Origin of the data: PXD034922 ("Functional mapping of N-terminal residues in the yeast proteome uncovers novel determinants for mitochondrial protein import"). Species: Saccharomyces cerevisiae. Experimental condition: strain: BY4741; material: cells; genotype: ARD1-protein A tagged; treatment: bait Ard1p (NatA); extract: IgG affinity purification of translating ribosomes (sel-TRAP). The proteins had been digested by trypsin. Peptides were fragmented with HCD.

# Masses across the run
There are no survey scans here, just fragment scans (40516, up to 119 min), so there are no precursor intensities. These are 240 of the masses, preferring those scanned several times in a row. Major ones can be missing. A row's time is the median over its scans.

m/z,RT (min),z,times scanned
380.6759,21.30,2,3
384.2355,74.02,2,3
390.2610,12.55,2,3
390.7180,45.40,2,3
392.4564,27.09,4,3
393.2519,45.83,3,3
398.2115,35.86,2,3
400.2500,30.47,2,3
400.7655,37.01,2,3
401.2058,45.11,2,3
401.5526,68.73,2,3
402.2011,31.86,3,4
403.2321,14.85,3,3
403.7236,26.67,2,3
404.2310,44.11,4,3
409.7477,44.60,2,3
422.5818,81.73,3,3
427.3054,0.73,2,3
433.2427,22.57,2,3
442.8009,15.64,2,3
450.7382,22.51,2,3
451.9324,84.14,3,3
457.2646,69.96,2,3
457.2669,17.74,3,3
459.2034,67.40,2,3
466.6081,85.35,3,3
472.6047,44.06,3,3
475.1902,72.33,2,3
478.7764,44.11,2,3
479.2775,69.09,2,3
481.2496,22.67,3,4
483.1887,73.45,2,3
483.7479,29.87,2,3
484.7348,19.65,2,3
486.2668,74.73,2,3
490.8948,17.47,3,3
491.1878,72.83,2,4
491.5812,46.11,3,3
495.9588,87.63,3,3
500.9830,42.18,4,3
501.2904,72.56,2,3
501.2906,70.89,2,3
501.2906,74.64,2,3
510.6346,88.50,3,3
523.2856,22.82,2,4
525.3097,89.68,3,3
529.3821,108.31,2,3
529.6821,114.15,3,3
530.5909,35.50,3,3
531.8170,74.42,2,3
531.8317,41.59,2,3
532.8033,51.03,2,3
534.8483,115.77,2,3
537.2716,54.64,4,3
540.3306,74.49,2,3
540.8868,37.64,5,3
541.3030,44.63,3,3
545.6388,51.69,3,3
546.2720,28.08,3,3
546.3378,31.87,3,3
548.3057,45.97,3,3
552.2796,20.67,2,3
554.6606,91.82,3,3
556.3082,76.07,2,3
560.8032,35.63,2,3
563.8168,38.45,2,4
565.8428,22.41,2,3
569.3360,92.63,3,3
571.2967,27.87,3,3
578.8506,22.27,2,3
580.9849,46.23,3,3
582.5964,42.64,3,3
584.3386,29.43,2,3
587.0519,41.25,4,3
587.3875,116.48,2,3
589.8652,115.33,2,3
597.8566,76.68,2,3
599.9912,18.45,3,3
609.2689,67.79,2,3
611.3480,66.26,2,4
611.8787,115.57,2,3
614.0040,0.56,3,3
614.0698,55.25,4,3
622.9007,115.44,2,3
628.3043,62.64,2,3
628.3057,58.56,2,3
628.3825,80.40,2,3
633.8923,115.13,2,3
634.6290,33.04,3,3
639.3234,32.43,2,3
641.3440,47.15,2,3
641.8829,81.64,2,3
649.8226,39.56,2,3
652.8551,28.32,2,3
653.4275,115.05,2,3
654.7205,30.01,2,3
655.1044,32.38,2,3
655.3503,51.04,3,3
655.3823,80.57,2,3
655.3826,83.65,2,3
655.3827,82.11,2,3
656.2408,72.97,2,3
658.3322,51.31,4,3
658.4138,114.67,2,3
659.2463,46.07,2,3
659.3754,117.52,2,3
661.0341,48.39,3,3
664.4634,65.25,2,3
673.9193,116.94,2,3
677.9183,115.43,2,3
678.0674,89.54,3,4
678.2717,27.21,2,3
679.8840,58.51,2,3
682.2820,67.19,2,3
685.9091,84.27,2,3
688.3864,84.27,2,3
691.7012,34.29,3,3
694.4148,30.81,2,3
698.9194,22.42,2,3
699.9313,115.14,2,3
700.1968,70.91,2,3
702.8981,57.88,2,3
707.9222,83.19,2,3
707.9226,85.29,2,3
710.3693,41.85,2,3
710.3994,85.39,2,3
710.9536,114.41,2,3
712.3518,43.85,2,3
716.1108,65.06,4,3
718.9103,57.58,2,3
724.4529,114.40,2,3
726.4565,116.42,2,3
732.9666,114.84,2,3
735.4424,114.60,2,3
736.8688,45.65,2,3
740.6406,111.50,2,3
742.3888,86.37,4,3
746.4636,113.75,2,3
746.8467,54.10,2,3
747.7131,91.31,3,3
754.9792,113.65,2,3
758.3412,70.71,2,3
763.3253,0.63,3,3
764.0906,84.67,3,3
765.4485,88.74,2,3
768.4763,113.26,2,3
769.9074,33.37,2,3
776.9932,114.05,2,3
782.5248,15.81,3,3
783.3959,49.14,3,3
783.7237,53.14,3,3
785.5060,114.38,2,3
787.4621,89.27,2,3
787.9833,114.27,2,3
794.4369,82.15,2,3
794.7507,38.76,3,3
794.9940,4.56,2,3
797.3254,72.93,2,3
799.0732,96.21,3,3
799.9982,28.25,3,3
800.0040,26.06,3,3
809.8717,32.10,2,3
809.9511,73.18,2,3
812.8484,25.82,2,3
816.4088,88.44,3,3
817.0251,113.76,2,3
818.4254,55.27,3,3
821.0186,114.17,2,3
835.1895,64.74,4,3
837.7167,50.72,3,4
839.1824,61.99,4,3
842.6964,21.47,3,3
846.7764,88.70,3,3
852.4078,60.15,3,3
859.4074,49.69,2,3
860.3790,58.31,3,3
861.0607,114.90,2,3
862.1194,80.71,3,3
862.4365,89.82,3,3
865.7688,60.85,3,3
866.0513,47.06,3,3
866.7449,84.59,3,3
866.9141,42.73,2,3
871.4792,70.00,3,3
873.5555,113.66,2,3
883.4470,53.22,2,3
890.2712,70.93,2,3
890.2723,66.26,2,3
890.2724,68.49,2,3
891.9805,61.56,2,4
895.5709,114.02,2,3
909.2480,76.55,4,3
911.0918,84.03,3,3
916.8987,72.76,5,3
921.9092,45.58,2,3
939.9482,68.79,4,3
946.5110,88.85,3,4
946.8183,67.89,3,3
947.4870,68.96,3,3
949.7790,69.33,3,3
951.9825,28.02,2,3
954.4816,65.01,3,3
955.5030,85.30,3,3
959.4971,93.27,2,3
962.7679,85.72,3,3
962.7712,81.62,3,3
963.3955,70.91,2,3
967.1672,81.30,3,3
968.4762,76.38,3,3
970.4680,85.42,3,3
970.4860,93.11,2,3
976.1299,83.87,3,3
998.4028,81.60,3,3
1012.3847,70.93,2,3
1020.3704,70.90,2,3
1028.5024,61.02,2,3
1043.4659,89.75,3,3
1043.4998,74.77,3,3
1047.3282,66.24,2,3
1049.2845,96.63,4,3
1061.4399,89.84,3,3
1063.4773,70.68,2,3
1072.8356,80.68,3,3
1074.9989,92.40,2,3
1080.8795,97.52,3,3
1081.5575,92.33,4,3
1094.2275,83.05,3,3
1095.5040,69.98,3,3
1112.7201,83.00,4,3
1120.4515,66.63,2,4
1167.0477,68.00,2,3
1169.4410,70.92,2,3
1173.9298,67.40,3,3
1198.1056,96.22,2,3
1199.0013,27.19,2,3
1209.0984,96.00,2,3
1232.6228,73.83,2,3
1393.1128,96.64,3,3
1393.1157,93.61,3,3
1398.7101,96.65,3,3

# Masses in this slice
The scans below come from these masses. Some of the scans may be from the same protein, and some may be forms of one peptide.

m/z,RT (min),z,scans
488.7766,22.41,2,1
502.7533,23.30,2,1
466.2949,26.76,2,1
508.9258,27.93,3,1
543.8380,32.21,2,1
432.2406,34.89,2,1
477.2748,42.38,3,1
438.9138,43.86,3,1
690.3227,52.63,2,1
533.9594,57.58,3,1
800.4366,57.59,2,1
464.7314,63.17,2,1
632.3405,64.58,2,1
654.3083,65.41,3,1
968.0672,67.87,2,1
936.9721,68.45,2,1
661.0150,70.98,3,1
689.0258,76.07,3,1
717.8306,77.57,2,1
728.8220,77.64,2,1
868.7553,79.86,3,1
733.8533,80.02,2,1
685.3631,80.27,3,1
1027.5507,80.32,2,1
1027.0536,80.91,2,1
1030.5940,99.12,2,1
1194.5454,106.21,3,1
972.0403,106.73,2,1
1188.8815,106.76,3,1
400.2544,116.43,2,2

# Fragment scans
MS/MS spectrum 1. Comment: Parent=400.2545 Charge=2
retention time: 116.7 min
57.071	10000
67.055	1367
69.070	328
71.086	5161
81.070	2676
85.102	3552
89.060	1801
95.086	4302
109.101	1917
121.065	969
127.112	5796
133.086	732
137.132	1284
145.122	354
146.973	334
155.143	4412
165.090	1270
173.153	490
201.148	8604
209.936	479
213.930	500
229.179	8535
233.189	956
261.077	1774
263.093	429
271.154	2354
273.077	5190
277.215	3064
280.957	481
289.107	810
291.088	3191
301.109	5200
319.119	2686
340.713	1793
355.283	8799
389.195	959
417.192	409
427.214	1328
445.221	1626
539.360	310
Likeliest peptide: unidentified

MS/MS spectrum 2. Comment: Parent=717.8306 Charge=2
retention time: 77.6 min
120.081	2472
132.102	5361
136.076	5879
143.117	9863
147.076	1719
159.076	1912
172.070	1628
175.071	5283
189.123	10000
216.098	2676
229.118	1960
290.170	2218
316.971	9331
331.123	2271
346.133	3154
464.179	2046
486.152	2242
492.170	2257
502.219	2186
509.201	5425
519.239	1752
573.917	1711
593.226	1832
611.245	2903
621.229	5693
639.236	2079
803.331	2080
Likeliest peptide: SSGNYFFLDNTGI 0.99
Protein: Translation initiation factor RLI1 (RLI1, Q03195)
Fragment matches:
mz,ion
189.123,y2
136.076,immonium Y
509.201,b5
132.102,y1
175.071,b2
346.133,b4
216.098,internal NT
120.081,immonium F
331.123,internal DNT
492.170,b5-NH3
290.170,y3
502.219,y5-NH3
803.331,b7
639.236,b6-NH3
229.118,internal LD
159.076,internal TG
519.239,y5
147.076,a2
172.070,internal GN

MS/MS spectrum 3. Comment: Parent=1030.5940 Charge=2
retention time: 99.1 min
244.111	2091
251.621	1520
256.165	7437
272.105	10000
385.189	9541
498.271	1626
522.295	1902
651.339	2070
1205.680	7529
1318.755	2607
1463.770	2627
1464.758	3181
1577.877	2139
Likeliest peptide: GVVVQASTLGSLEALLDFLK 0.90
Protein: Eukaryotic translation initiation factor 5B (FUN12, P39730)
Fragment matches:
mz,ion
1205.680,y11
256.165,b3
1318.755,y12
1577.877,y15
522.295,y4

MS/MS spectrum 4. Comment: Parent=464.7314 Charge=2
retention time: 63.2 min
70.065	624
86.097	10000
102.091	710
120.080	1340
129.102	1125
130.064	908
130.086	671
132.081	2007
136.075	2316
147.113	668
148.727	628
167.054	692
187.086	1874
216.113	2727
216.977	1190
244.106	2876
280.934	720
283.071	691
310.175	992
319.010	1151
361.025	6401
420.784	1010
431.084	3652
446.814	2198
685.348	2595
Likeliest peptide: GWLDFYK 0.90
Protein: COMPASS component SWD1 (SWD1, P39706)
Fragment matches:
mz,ion
86.097,immonium L/I
244.106,b2
216.113,a2
685.348,y5
136.075,immonium Y
120.080,immonium F
129.102,y1-H2O
310.175,y2
130.086,y1-NH3
147.113,y1

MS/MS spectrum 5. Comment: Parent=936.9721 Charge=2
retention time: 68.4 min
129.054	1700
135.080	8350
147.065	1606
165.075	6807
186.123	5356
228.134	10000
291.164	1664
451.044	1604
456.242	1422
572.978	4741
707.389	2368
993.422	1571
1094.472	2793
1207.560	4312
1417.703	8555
Likeliest peptide: LNLDPLLTDDMNNLSGK 0.90
Protein: Mitochondrial inner membrane m-AAA protease component YTA10 (AFG3, P39925)
Fragment matches:
mz,ion
228.134,b2
1417.703,y13
186.123,y2-H2O
1207.560,y11
1094.472,y10
291.164,y3
993.422,y9
456.242,b4

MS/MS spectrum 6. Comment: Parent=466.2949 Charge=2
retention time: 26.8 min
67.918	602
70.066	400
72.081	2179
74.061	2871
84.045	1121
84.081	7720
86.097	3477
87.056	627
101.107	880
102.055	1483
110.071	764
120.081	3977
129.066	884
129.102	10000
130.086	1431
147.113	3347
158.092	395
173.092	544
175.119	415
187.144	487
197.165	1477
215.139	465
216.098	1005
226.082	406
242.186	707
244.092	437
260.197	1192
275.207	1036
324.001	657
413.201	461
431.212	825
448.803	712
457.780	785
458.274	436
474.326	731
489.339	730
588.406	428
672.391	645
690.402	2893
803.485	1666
Likeliest peptide: KITDTLLK 0.99
Protein: Protein KRI1 (KRI1, P42846)
Fragment matches:
mz,ion
129.102,y1-H2O
84.081,immonium K-NH3
86.097,immonium L/I
147.113,y1
690.402,y6
74.061,immonium T
803.485,y7
130.086,y1-NH3
260.197,y2
101.107,a1
431.212,internal ITDT
457.780,parent-NH3^2+
474.326,y4
242.186,b2
672.391,b6

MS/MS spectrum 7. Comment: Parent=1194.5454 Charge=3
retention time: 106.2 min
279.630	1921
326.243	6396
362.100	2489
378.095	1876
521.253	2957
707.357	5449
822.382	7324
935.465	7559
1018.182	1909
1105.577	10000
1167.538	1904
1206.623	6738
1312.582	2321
Likeliest peptide: LLVVGPEDDEDELMDDVM(+15.99)DDLTGLLDSVDTTGK selected as M+1 0.30 or LLVVGPEDDEDELM(+15.99)DDVMDDLTGLLDSVDTTGK selected as M+1 0.30
The site of the modification is ambiguous.
Protein: Eukaryotic translation initiation factor 5B (FUN12, P39730), if the peptide is right
Fragment matches under the best match:
mz,ion
1105.577,y11
935.465,y9
822.382,y8
1206.623,y12
326.243,b3
707.357,y7
521.253,y5
362.100,internal MDD
378.095,internal M(+15.99)DD

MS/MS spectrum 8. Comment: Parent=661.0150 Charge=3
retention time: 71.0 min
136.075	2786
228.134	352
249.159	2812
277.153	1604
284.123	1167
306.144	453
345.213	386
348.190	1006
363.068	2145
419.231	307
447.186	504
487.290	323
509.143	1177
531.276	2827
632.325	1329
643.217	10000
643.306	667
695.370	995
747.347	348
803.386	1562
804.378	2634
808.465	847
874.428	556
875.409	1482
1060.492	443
Likeliest peptide: unassigned

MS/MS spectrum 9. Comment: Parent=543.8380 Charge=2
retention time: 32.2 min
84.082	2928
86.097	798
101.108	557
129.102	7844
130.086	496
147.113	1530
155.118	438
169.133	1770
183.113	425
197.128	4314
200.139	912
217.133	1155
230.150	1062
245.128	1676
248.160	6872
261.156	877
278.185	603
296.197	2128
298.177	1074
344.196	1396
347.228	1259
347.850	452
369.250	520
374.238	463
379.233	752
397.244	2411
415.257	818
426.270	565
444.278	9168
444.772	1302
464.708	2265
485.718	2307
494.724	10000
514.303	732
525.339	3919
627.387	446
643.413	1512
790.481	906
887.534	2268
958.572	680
Likeliest peptide: KAPFVVALNK 0.99
Protein: Eukaryotic translation initiation factor 5B (FUN12, P39730)
Fragment matches:
mz,ion
129.102,y1-H2O
887.534,y8
147.113,y1
643.413,y6
344.196,internal PFV
200.139,b2
790.481,y7
261.156,y2
86.097,immonium L/I
514.303,internal PFVVA
958.572,y9
101.108,a1
130.086,y1-NH3
374.238,y3
627.387,internal PFVVAL
183.113,b2-NH3

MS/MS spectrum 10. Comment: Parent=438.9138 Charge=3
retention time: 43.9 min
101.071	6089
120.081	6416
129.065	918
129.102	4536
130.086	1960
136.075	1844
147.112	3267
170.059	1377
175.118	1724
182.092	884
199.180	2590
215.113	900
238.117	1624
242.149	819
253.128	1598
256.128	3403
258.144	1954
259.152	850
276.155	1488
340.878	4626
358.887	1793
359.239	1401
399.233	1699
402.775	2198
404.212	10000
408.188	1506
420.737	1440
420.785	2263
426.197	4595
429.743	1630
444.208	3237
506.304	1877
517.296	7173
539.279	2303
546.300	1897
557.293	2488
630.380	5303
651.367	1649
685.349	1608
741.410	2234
Likeliest peptide: SPASTIQILGAEK 0.99
Protein: Nucleolar protein 58 (NOP58, Q12499)
Fragment matches:
mz,ion
404.212,y4
517.296,y5
101.071,immonium Q
630.380,y6
426.197,b5-H2O
129.102,y1-H2O
256.128,b3
147.112,y1
444.208,b5
557.293,b6
539.279,b6-H2O
741.410,y7-NH3
130.086,y1-NH3
258.144,y2-H2O
238.117,b3-H2O
685.349,b7
276.155,y2
129.065,internal GA
259.152,y5^2+
242.149,internal IQ

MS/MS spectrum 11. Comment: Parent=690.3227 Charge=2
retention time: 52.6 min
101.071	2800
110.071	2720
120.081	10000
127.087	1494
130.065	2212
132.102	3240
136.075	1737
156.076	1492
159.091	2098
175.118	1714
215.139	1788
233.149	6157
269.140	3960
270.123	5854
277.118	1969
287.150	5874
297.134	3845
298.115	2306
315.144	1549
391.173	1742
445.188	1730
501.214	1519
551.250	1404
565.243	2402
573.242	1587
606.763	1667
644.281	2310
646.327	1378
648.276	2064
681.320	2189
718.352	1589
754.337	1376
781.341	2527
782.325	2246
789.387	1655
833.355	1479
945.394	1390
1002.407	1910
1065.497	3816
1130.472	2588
Likeliest peptide: QWFEAHYGQTL 0.99
Protein: Small ribosomal subunit protein eS8A (RPS8A, P0CX39)
Fragment matches:
mz,ion
120.081,immonium F
233.149,y2
287.150,a2
297.134,b2-H2O
1065.497,y9
132.102,y1
101.071,a1
110.071,immonium H
1130.472,b9-NH3
781.341,b6-H2O
565.243,b9-H2O^2+
644.281,b5-H2O
298.115,b2-NH3
782.325,b6-NH3
681.320,parent-H2O^2+
159.091,immonium W
277.118,internal FE
1002.407,b8-NH3
215.139,y2-H2O
391.173,b6-H2O^2+
136.075,immonium Y
445.188,b3-NH3
789.387,y7
718.352,y6
573.242,b4-H2O
315.144,b2
501.214,b8-H2O^2+
945.394,b7-NH3

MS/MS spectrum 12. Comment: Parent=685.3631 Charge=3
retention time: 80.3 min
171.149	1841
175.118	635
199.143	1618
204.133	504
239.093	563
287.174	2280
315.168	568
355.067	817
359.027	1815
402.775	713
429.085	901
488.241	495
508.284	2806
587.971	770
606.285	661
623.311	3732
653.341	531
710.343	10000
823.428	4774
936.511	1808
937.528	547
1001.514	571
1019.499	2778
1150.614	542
Likeliest peptide: VVEGFGTTIDVILSN(+0.98)GYLR 0.99
Protein: Eukaryotic translation initiation factor 5B (FUN12, P39730)
Fragment matches:
mz,ion
710.343,y6
823.428,y7
623.311,y5
508.284,y4
1019.499,b10
171.149,a2
936.511,y8
199.143,b2
606.285,y5-NH3
175.118,y1
1150.614,y10

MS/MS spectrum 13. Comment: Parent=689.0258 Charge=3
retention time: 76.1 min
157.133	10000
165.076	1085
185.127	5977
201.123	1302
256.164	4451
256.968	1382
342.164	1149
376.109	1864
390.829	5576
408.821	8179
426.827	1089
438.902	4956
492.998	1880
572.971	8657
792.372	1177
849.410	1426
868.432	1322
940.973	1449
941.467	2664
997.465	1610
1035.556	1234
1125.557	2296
Likeliest peptide: AIALLDDLDKELNTYAMR 0.90
Protein: Nucleolar protein 58 (NOP58, Q12499)
Fragment matches:
mz,ion
157.133,a2
185.127,b2
256.164,b3
941.467,y16^2+ M+1
1125.557,y9
997.465,y8
940.973,y16^2+
868.432,y7
792.372,y13^2+

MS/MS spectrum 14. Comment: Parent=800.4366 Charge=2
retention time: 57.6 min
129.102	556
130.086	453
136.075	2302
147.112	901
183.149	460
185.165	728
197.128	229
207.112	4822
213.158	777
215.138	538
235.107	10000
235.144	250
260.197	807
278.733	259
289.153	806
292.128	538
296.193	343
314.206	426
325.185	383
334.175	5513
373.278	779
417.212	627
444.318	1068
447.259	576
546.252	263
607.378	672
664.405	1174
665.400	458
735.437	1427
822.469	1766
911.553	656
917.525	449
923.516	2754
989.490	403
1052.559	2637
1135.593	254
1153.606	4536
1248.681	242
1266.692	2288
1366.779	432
Likeliest peptide: AYVLTETSAGYALLK 0.99
Protein: Nucleolar protein 58 (NOP58, Q12499)
Fragment matches:
mz,ion
235.107,b2
334.175,b3
207.112,a2
1153.606,y11
923.516,y9
1052.559,y10
136.075,immonium Y
1266.692,y12
822.469,y8
735.437,y7
664.405,y6
444.318,y4
147.112,y1
260.197,y2
373.278,y3
213.158,internal VL
185.165,internal VL-CO
607.378,y5
447.259,b4
129.102,y1-H2O
215.138,internal LT
292.128,internal AGY
130.086,y1-NH3
314.206,internal VLT
1135.593,y11-H2O
1248.681,y12-H2O
197.128,internal LT-H2O

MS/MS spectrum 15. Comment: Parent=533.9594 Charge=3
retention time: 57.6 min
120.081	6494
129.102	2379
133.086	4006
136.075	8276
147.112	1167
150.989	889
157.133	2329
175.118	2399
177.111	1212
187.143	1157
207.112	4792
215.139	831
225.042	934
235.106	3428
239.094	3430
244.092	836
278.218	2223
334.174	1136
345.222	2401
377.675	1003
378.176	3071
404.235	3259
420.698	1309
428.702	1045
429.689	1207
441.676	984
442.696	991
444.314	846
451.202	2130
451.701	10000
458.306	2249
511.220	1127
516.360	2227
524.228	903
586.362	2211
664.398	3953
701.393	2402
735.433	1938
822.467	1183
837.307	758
The same neutral mass as scan 14, at another charge and at about the same time. Recurring here: scan 14's b2, b3, y1, y4, y6, y7 and y8.
Likeliest peptide: AYVLTETSAGYALLK 0.99
Protein: Nucleolar protein 58 (NOP58, Q12499)
Fragment matches:
mz,ion
136.075,immonium Y
207.112,a2
664.398,y6
235.106,b2
129.102,y1-H2O
735.433,y7
822.467,y8
147.112,y1
187.143,y3^2+
334.174,b3
444.314,y4

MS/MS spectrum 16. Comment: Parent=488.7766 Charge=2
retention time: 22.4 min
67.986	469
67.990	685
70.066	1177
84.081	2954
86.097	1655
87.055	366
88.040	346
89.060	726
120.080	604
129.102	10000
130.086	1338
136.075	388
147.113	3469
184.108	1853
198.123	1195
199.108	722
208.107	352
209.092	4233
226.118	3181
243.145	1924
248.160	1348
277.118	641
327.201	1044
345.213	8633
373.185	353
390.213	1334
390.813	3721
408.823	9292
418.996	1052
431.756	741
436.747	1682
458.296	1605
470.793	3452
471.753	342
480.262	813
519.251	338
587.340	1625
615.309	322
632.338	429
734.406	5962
Likeliest peptide: NKFEIPTK 0.99
Protein: Ribosome assembly factor MRT4 (MRT4, P33201)
Fragment matches:
mz,ion
129.102,y1-H2O
345.213,y3
734.406,y6
147.113,y1
226.118,b2-NH3
84.081,immonium K-NH3
243.145,b2
86.097,immonium L/I
587.340,y5
458.296,y4
248.160,y2
130.086,y1-NH3
390.213,b3
70.066,immonium P
327.201,y3-H2O
480.262,parent-NH3^2+
431.756,y7^2+
199.108,internal PT
277.118,internal FE
120.080,immonium F
632.338,b5
87.055,a1
373.185,b3-NH3
519.251,b4
615.309,b5-NH3

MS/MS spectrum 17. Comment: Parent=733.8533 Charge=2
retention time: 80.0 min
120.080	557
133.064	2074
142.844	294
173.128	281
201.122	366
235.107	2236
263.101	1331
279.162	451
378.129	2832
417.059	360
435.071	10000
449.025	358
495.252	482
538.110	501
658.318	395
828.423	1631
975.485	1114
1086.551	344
Likeliest peptide: DFDLFGLYGGYAK selected as M+1 0.99
Protein: Histone-lysine N-methyltransferase, H3 lysine-4 specific (SET1, P38827)
Fragment matches:
mz,ion
378.129,b3
235.107,a2
828.423,y8
263.101,b2
975.485,y9
120.080,immonium F
495.252,y5
658.318,y6
201.122,y2-NH3

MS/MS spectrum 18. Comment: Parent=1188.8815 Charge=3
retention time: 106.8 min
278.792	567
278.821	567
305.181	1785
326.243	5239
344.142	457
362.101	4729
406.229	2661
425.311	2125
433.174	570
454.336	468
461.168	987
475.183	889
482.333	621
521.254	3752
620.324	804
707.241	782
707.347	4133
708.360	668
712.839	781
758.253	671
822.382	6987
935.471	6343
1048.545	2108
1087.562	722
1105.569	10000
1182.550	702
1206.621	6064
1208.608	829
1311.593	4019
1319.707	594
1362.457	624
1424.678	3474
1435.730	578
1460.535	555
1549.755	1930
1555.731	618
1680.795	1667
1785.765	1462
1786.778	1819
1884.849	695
Likeliest peptide: LLVVGPEDDEDELMDDVMDDLTGLLDSVDTTGK 0.99
Protein: Eukaryotic translation initiation factor 5B (FUN12, P39730)
Fragment matches:
mz,ion
1105.569,y11
822.382,y8
935.471,y9
1206.621,y12
326.243,b3
362.101,internal MDD
1311.593,b12
521.254,y5
1424.678,b13
406.229,y4
425.311,b4
1048.545,y10
1549.755,y15
1786.778,b16 M+1
305.181,y3
1680.795,y16
1785.765,b16
461.168,internal MDDV
475.183,internal LMDD
620.324,y6
1087.562,y11-H2O
1182.550,b11
1884.849,b17
482.333,b5
1555.731,b14
1319.707,y13
454.336,a5
344.142,internal DDL

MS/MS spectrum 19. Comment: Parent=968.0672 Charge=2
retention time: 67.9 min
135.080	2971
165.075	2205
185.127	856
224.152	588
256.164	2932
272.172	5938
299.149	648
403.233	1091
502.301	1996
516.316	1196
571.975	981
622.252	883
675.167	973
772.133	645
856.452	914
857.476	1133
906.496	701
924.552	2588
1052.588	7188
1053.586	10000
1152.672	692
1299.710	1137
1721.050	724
Likeliest peptide: unidentified

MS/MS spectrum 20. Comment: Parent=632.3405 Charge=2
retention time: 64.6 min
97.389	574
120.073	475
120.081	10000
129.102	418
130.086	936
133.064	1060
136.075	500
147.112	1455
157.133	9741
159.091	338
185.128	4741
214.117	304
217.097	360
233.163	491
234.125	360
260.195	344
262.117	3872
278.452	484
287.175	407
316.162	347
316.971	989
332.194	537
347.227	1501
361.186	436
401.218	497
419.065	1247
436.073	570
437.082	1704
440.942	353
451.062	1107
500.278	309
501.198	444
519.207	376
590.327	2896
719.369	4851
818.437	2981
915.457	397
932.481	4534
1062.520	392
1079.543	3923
Likeliest peptide: ALFNVEGWSIK 0.99
Protein: 25S rRNA (adenine(645)-N(1))-methyltransferase (RRP8, P38961)
Fragment matches:
mz,ion
120.081,immonium F
157.133,a2
719.369,y6
185.128,b2
932.481,y8
1079.543,y9
262.117,internal FN
818.437,y7
590.327,y5
347.227,y3
147.112,y1
130.086,y1-NH3
332.194,b3
361.186,internal FNV
129.102,y1-H2O
915.457,y8-NH3
1062.520,y9-NH3
234.125,internal FN-CO
260.195,y2
159.091,immonium W
214.117,internal NV

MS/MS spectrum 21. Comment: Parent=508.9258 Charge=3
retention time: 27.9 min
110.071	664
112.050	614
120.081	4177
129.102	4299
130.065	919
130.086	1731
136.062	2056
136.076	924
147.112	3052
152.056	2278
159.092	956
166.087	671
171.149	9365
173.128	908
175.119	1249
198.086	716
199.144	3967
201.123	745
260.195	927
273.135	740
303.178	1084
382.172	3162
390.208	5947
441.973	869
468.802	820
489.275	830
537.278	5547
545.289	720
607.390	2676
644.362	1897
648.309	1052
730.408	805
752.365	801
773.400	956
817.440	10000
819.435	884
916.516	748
Likeliest peptide: KIESSVESQFSAGR 0.99
Protein: Small ribosomal subunit protein eS8A (RPS8A, P0CX39)
Fragment matches:
mz,ion
390.208,y4
537.278,y5
120.081,immonium F
644.362,b6
175.119,y1
303.178,y3
648.309,y6-NH3
773.400,b7
752.365,y7
545.289,b5

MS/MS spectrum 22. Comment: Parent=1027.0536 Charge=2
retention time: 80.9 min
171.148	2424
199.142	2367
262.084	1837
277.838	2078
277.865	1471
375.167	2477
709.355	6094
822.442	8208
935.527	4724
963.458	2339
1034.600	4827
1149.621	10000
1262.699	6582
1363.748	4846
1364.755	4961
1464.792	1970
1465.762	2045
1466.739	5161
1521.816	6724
Against scan 12, the neutral mass is about 0.97 Da lighter. Shared peaks include scan 12's b2. Shifted by that mass: that scan's y6 to 709.355, y7 to 822.442, y8 to 935.527, y10 to 1149.621.
Likeliest peptide: VVEGFGTTIDVILSNGYLR 0.99
Protein: Eukaryotic translation initiation factor 5B (FUN12, P39730)
Fragment matches:
mz,ion
1149.621,y10
822.442,y7
1521.816,y14
1262.699,y11
709.355,y6
1364.755,y12 M+1
1363.748,y12
1034.600,y9
935.527,y8
171.148,a2
199.142,b2
1464.792,y13

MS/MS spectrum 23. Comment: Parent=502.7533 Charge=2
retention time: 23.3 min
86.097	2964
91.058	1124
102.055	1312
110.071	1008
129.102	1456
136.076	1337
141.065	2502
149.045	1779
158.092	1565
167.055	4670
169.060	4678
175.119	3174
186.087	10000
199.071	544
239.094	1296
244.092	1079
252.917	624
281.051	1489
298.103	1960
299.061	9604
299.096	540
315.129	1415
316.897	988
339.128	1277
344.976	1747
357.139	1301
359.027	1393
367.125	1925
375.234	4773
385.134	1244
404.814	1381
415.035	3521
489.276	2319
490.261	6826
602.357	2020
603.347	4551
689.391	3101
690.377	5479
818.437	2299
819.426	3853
Likeliest peptide: unidentified
A peptide near this m/z would explain some peaks: ANESLNSLR [z=2] - y1 175.119, b2 186.087, b3 315.129, y3 375.234, y4 489.276, y6 689.391, y7 818.437

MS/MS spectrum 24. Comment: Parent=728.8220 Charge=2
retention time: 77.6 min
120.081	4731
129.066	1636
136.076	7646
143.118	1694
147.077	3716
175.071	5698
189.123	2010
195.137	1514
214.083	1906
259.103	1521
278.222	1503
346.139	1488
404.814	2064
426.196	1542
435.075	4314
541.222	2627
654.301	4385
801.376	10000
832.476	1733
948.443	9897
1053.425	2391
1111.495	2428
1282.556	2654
Relative to scan 2, this peptide measures about 21.98 Da heavier. Shared peaks include that scan's b2, b4 and y2. Shifted by that mass: that scan's y5 to 541.222.
Likeliest peptide: SSGNYFFLDNTGI with a sodium ion in place of a proton (+21.982 Da) (unlocalised) 0.90
Protein: Translation initiation factor RLI1 (RLI1, Q03195)
Fragment matches:
mz,ion
801.376,y7
948.443,y8
136.076,immonium Y
175.071,b2
120.081,immonium F
654.301,y6
147.077,a2
1282.556,y11
541.222,y5
1111.495,y9
1053.425,b9
189.123,y2
214.083,b3-H2O
259.103,internal SGN
346.139,b4

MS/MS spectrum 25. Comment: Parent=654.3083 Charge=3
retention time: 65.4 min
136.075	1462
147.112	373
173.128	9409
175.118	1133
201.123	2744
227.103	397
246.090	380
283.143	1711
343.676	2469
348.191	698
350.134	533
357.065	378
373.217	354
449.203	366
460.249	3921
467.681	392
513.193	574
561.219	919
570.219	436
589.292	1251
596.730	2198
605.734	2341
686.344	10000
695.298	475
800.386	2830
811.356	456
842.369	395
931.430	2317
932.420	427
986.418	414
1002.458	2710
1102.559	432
Likeliest peptide: not identified

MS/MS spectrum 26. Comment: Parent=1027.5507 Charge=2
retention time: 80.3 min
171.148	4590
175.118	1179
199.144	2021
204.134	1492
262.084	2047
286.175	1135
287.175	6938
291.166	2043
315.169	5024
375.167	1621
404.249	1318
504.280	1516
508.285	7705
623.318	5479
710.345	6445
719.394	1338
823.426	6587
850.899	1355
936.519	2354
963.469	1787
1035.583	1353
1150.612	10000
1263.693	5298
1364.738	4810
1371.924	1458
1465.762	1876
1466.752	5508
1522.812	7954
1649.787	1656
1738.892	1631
Same neutral mass as scan 12, in a different charge state and at about the same time. The peaks in common include scan 12's b2, y1, y4, y5, y6, y7, y8 and y10.
Likeliest peptide: VVEGFGTTIDVILSN(+0.98)GYLR 0.90
Protein: Eukaryotic translation initiation factor 5B (FUN12, P39730)
Fragment matches:
mz,ion
1150.612,y10
1522.812,y14
508.285,y4
823.426,y7
710.345,y6
623.318,y5
1263.693,y11
1364.738,y12
171.148,a2
936.519,y8
199.144,b2
1035.583,y9
175.118,y1

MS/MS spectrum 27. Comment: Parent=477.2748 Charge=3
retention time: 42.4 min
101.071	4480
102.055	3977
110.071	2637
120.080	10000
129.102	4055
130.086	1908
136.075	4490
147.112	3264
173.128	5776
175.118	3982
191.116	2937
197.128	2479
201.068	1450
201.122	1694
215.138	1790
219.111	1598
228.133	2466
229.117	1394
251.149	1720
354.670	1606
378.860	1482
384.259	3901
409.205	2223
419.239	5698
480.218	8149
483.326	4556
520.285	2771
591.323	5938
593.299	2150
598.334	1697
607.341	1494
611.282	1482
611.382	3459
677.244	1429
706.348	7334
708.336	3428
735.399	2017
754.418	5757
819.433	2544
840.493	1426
Likeliest peptide: KAAIVQIDATPFR 0.99
Protein: Small ribosomal subunit protein eS8A (RPS8A, P0CX39)
Fragment matches:
mz,ion
120.080,immonium F
706.348,y6
591.323,y5
419.239,y3
483.326,b5
101.071,immonium Q
175.118,y1
384.259,b4
611.382,b6
520.285,y4
819.433,y7

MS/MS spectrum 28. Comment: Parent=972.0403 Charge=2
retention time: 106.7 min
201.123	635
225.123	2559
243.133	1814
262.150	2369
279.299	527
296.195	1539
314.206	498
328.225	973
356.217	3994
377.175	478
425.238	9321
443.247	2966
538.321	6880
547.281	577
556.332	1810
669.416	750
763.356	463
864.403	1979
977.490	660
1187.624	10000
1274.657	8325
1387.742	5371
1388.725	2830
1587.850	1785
Likeliest peptide: (+42.01)-SLISILSPLITSEGLDSR 0.99
Protein: Membrane-bound O-acyltransferase GUP1 (GUP1, P53154)
Fragment matches:
mz,ion
1187.624,y11
425.238,b4-H2O
1274.657,y12
538.321,b5-H2O
1387.742,y13
356.217,b3
443.247,b4
225.123,b2-H2O
262.150,y2
864.403,y8
243.133,b2
556.332,b5
1587.850,y15
296.195,internal LIS-H2O
328.225,a3
669.416,b6
977.490,y9
201.123,internal IS
547.281,y5
314.206,internal LIS
377.175,y3
763.356,y7

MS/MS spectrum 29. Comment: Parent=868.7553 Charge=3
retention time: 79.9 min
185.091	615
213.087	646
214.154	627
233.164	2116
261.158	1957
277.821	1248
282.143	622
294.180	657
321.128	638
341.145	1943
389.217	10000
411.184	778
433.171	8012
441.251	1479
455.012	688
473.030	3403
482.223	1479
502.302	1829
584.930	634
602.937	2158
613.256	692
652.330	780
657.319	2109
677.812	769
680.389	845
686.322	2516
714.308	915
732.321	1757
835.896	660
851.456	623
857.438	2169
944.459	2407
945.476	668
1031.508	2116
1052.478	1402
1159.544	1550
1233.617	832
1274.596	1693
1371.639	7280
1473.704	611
Likeliest peptide: LFQIPGYDPTTPDQSSSISEFFK 0.99
Protein: Ribosomal RNA-processing protein 12 (RRP12, Q12754)
Fragment matches:
mz,ion
389.217,b3
433.171,internal PGYD
1371.639,y12
686.322,y12^2+
944.459,y8
857.438,y7
233.164,a2
1031.508,b9
657.319,y5
261.158,b2
341.145,internal PDQ
502.302,b4
1274.596,y11
1159.544,y10
441.251,y3
1233.617,b11
677.812,y12-NH3^2+
835.896,y15^2+
294.180,y2
213.087,internal DP
185.091,internal DP-CO

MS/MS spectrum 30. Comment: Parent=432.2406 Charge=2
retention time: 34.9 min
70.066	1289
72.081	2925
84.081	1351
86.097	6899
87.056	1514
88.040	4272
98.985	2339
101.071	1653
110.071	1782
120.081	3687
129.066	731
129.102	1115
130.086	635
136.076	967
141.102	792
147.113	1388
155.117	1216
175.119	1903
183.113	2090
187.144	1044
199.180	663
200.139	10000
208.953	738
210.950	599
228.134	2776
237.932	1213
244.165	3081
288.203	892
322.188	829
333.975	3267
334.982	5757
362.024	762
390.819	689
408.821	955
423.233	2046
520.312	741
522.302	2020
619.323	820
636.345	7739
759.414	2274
Likeliest peptide: NLNVTFR 0.99
Protein: Translation initiation factor RLI1 (RLI1, Q03195)
Fragment matches:
mz,ion
200.139,a2
636.345,y5
86.097,immonium L/I
120.081,immonium F
72.081,immonium V
228.134,b2
423.233,y3
522.302,y4
175.119,y1
87.056,a1
322.188,y2
619.323,y5-NH3

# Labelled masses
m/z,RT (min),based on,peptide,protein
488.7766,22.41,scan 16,NKFEIPTK,MRT4
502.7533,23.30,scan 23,no label,-
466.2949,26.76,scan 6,KITDTLLK,KRI1
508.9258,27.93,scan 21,KIESSVESQFSAGR,RPS8A
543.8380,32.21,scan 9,KAPFVVALNK,FUN12
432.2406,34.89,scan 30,NLNVTFR,RLI1
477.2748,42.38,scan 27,KAAIVQIDATPFR,RPS8A
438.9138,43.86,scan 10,SPASTIQILGAEK,NOP58
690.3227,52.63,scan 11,QWFEAHYGQTL,RPS8A
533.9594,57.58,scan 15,AYVLTETSAGYALLK,NOP58
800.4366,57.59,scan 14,AYVLTETSAGYALLK,NOP58
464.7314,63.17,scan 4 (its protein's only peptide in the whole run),GWLDFYK,SWD1 (rests on one peptide)
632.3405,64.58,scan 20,ALFNVEGWSIK,RRP8
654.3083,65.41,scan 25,no label,-
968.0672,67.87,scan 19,no label,-
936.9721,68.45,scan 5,LNLDPLLTDDMNNLSGK,AFG3
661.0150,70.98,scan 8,no label,-
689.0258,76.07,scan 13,AIALLDDLDKELNTYAMR,NOP58
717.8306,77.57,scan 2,SSGNYFFLDNTGI,RLI1
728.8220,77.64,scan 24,SSGNYFFLDNTGI + a sodium ion in place of a proton (+21.982 Da) (site open),RLI1
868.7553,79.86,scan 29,LFQIPGYDPTTPDQSSSISEFFK,RRP12
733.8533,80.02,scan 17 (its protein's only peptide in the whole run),DFDLFGLYGGYAK selected as M+1,SET1 (rests on one peptide)
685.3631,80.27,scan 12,VVEGFGTTIDVILSN(+0.98)GYLR,FUN12
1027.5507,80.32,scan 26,VVEGFGTTIDVILSN(+0.98)GYLR,FUN12
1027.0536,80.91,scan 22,VVEGFGTTIDVILSNGYLR,FUN12
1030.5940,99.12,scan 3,GVVVQASTLGSLEALLDFLK,FUN12
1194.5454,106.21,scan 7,LLVVGPEDDEDELMDDVM(+15.99)DDLTGLLDSVDTTGK selected as M+1 (only a guess),"FUN12, if the peptide is right"
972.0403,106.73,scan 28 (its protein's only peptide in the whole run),(+42.01)-SLISILSPLITSEGLDSR,GUP1 (rests on one peptide)
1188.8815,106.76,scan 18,LLVVGPEDDEDELMDDVMDDLTGLLDSVDTTGK,FUN12
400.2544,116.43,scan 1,no label,-

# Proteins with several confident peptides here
- Scans 2, 24 and 30: 2 peptides of Translation initiation factor RLI1 (RLI1, Q03195). These scans cover residues 567-573 and 596-608 of its 608 residues.
- Scans 3, 9, 12, 18, 22 and 26: 4 peptides of Eukaryotic translation initiation factor 5B (FUN12, P39730). These scans cover residues 522-531, 639-657 and 721-773 of its 1002 residues. Scan 7 may belong here too.
- Scans 10, 13, 14 and 15: 3 peptides of Nucleolar protein 58 (NOP58, Q12499). These scans cover residues 2-16, 166-183 and 312-324 of its 511 residues.
- Scans 11, 21 and 27: 3 peptides of Small ribosomal subunit protein eS8A (RPS8A, P0CX39). These scans cover residues 98-121 and 151-164 of its 200 residues.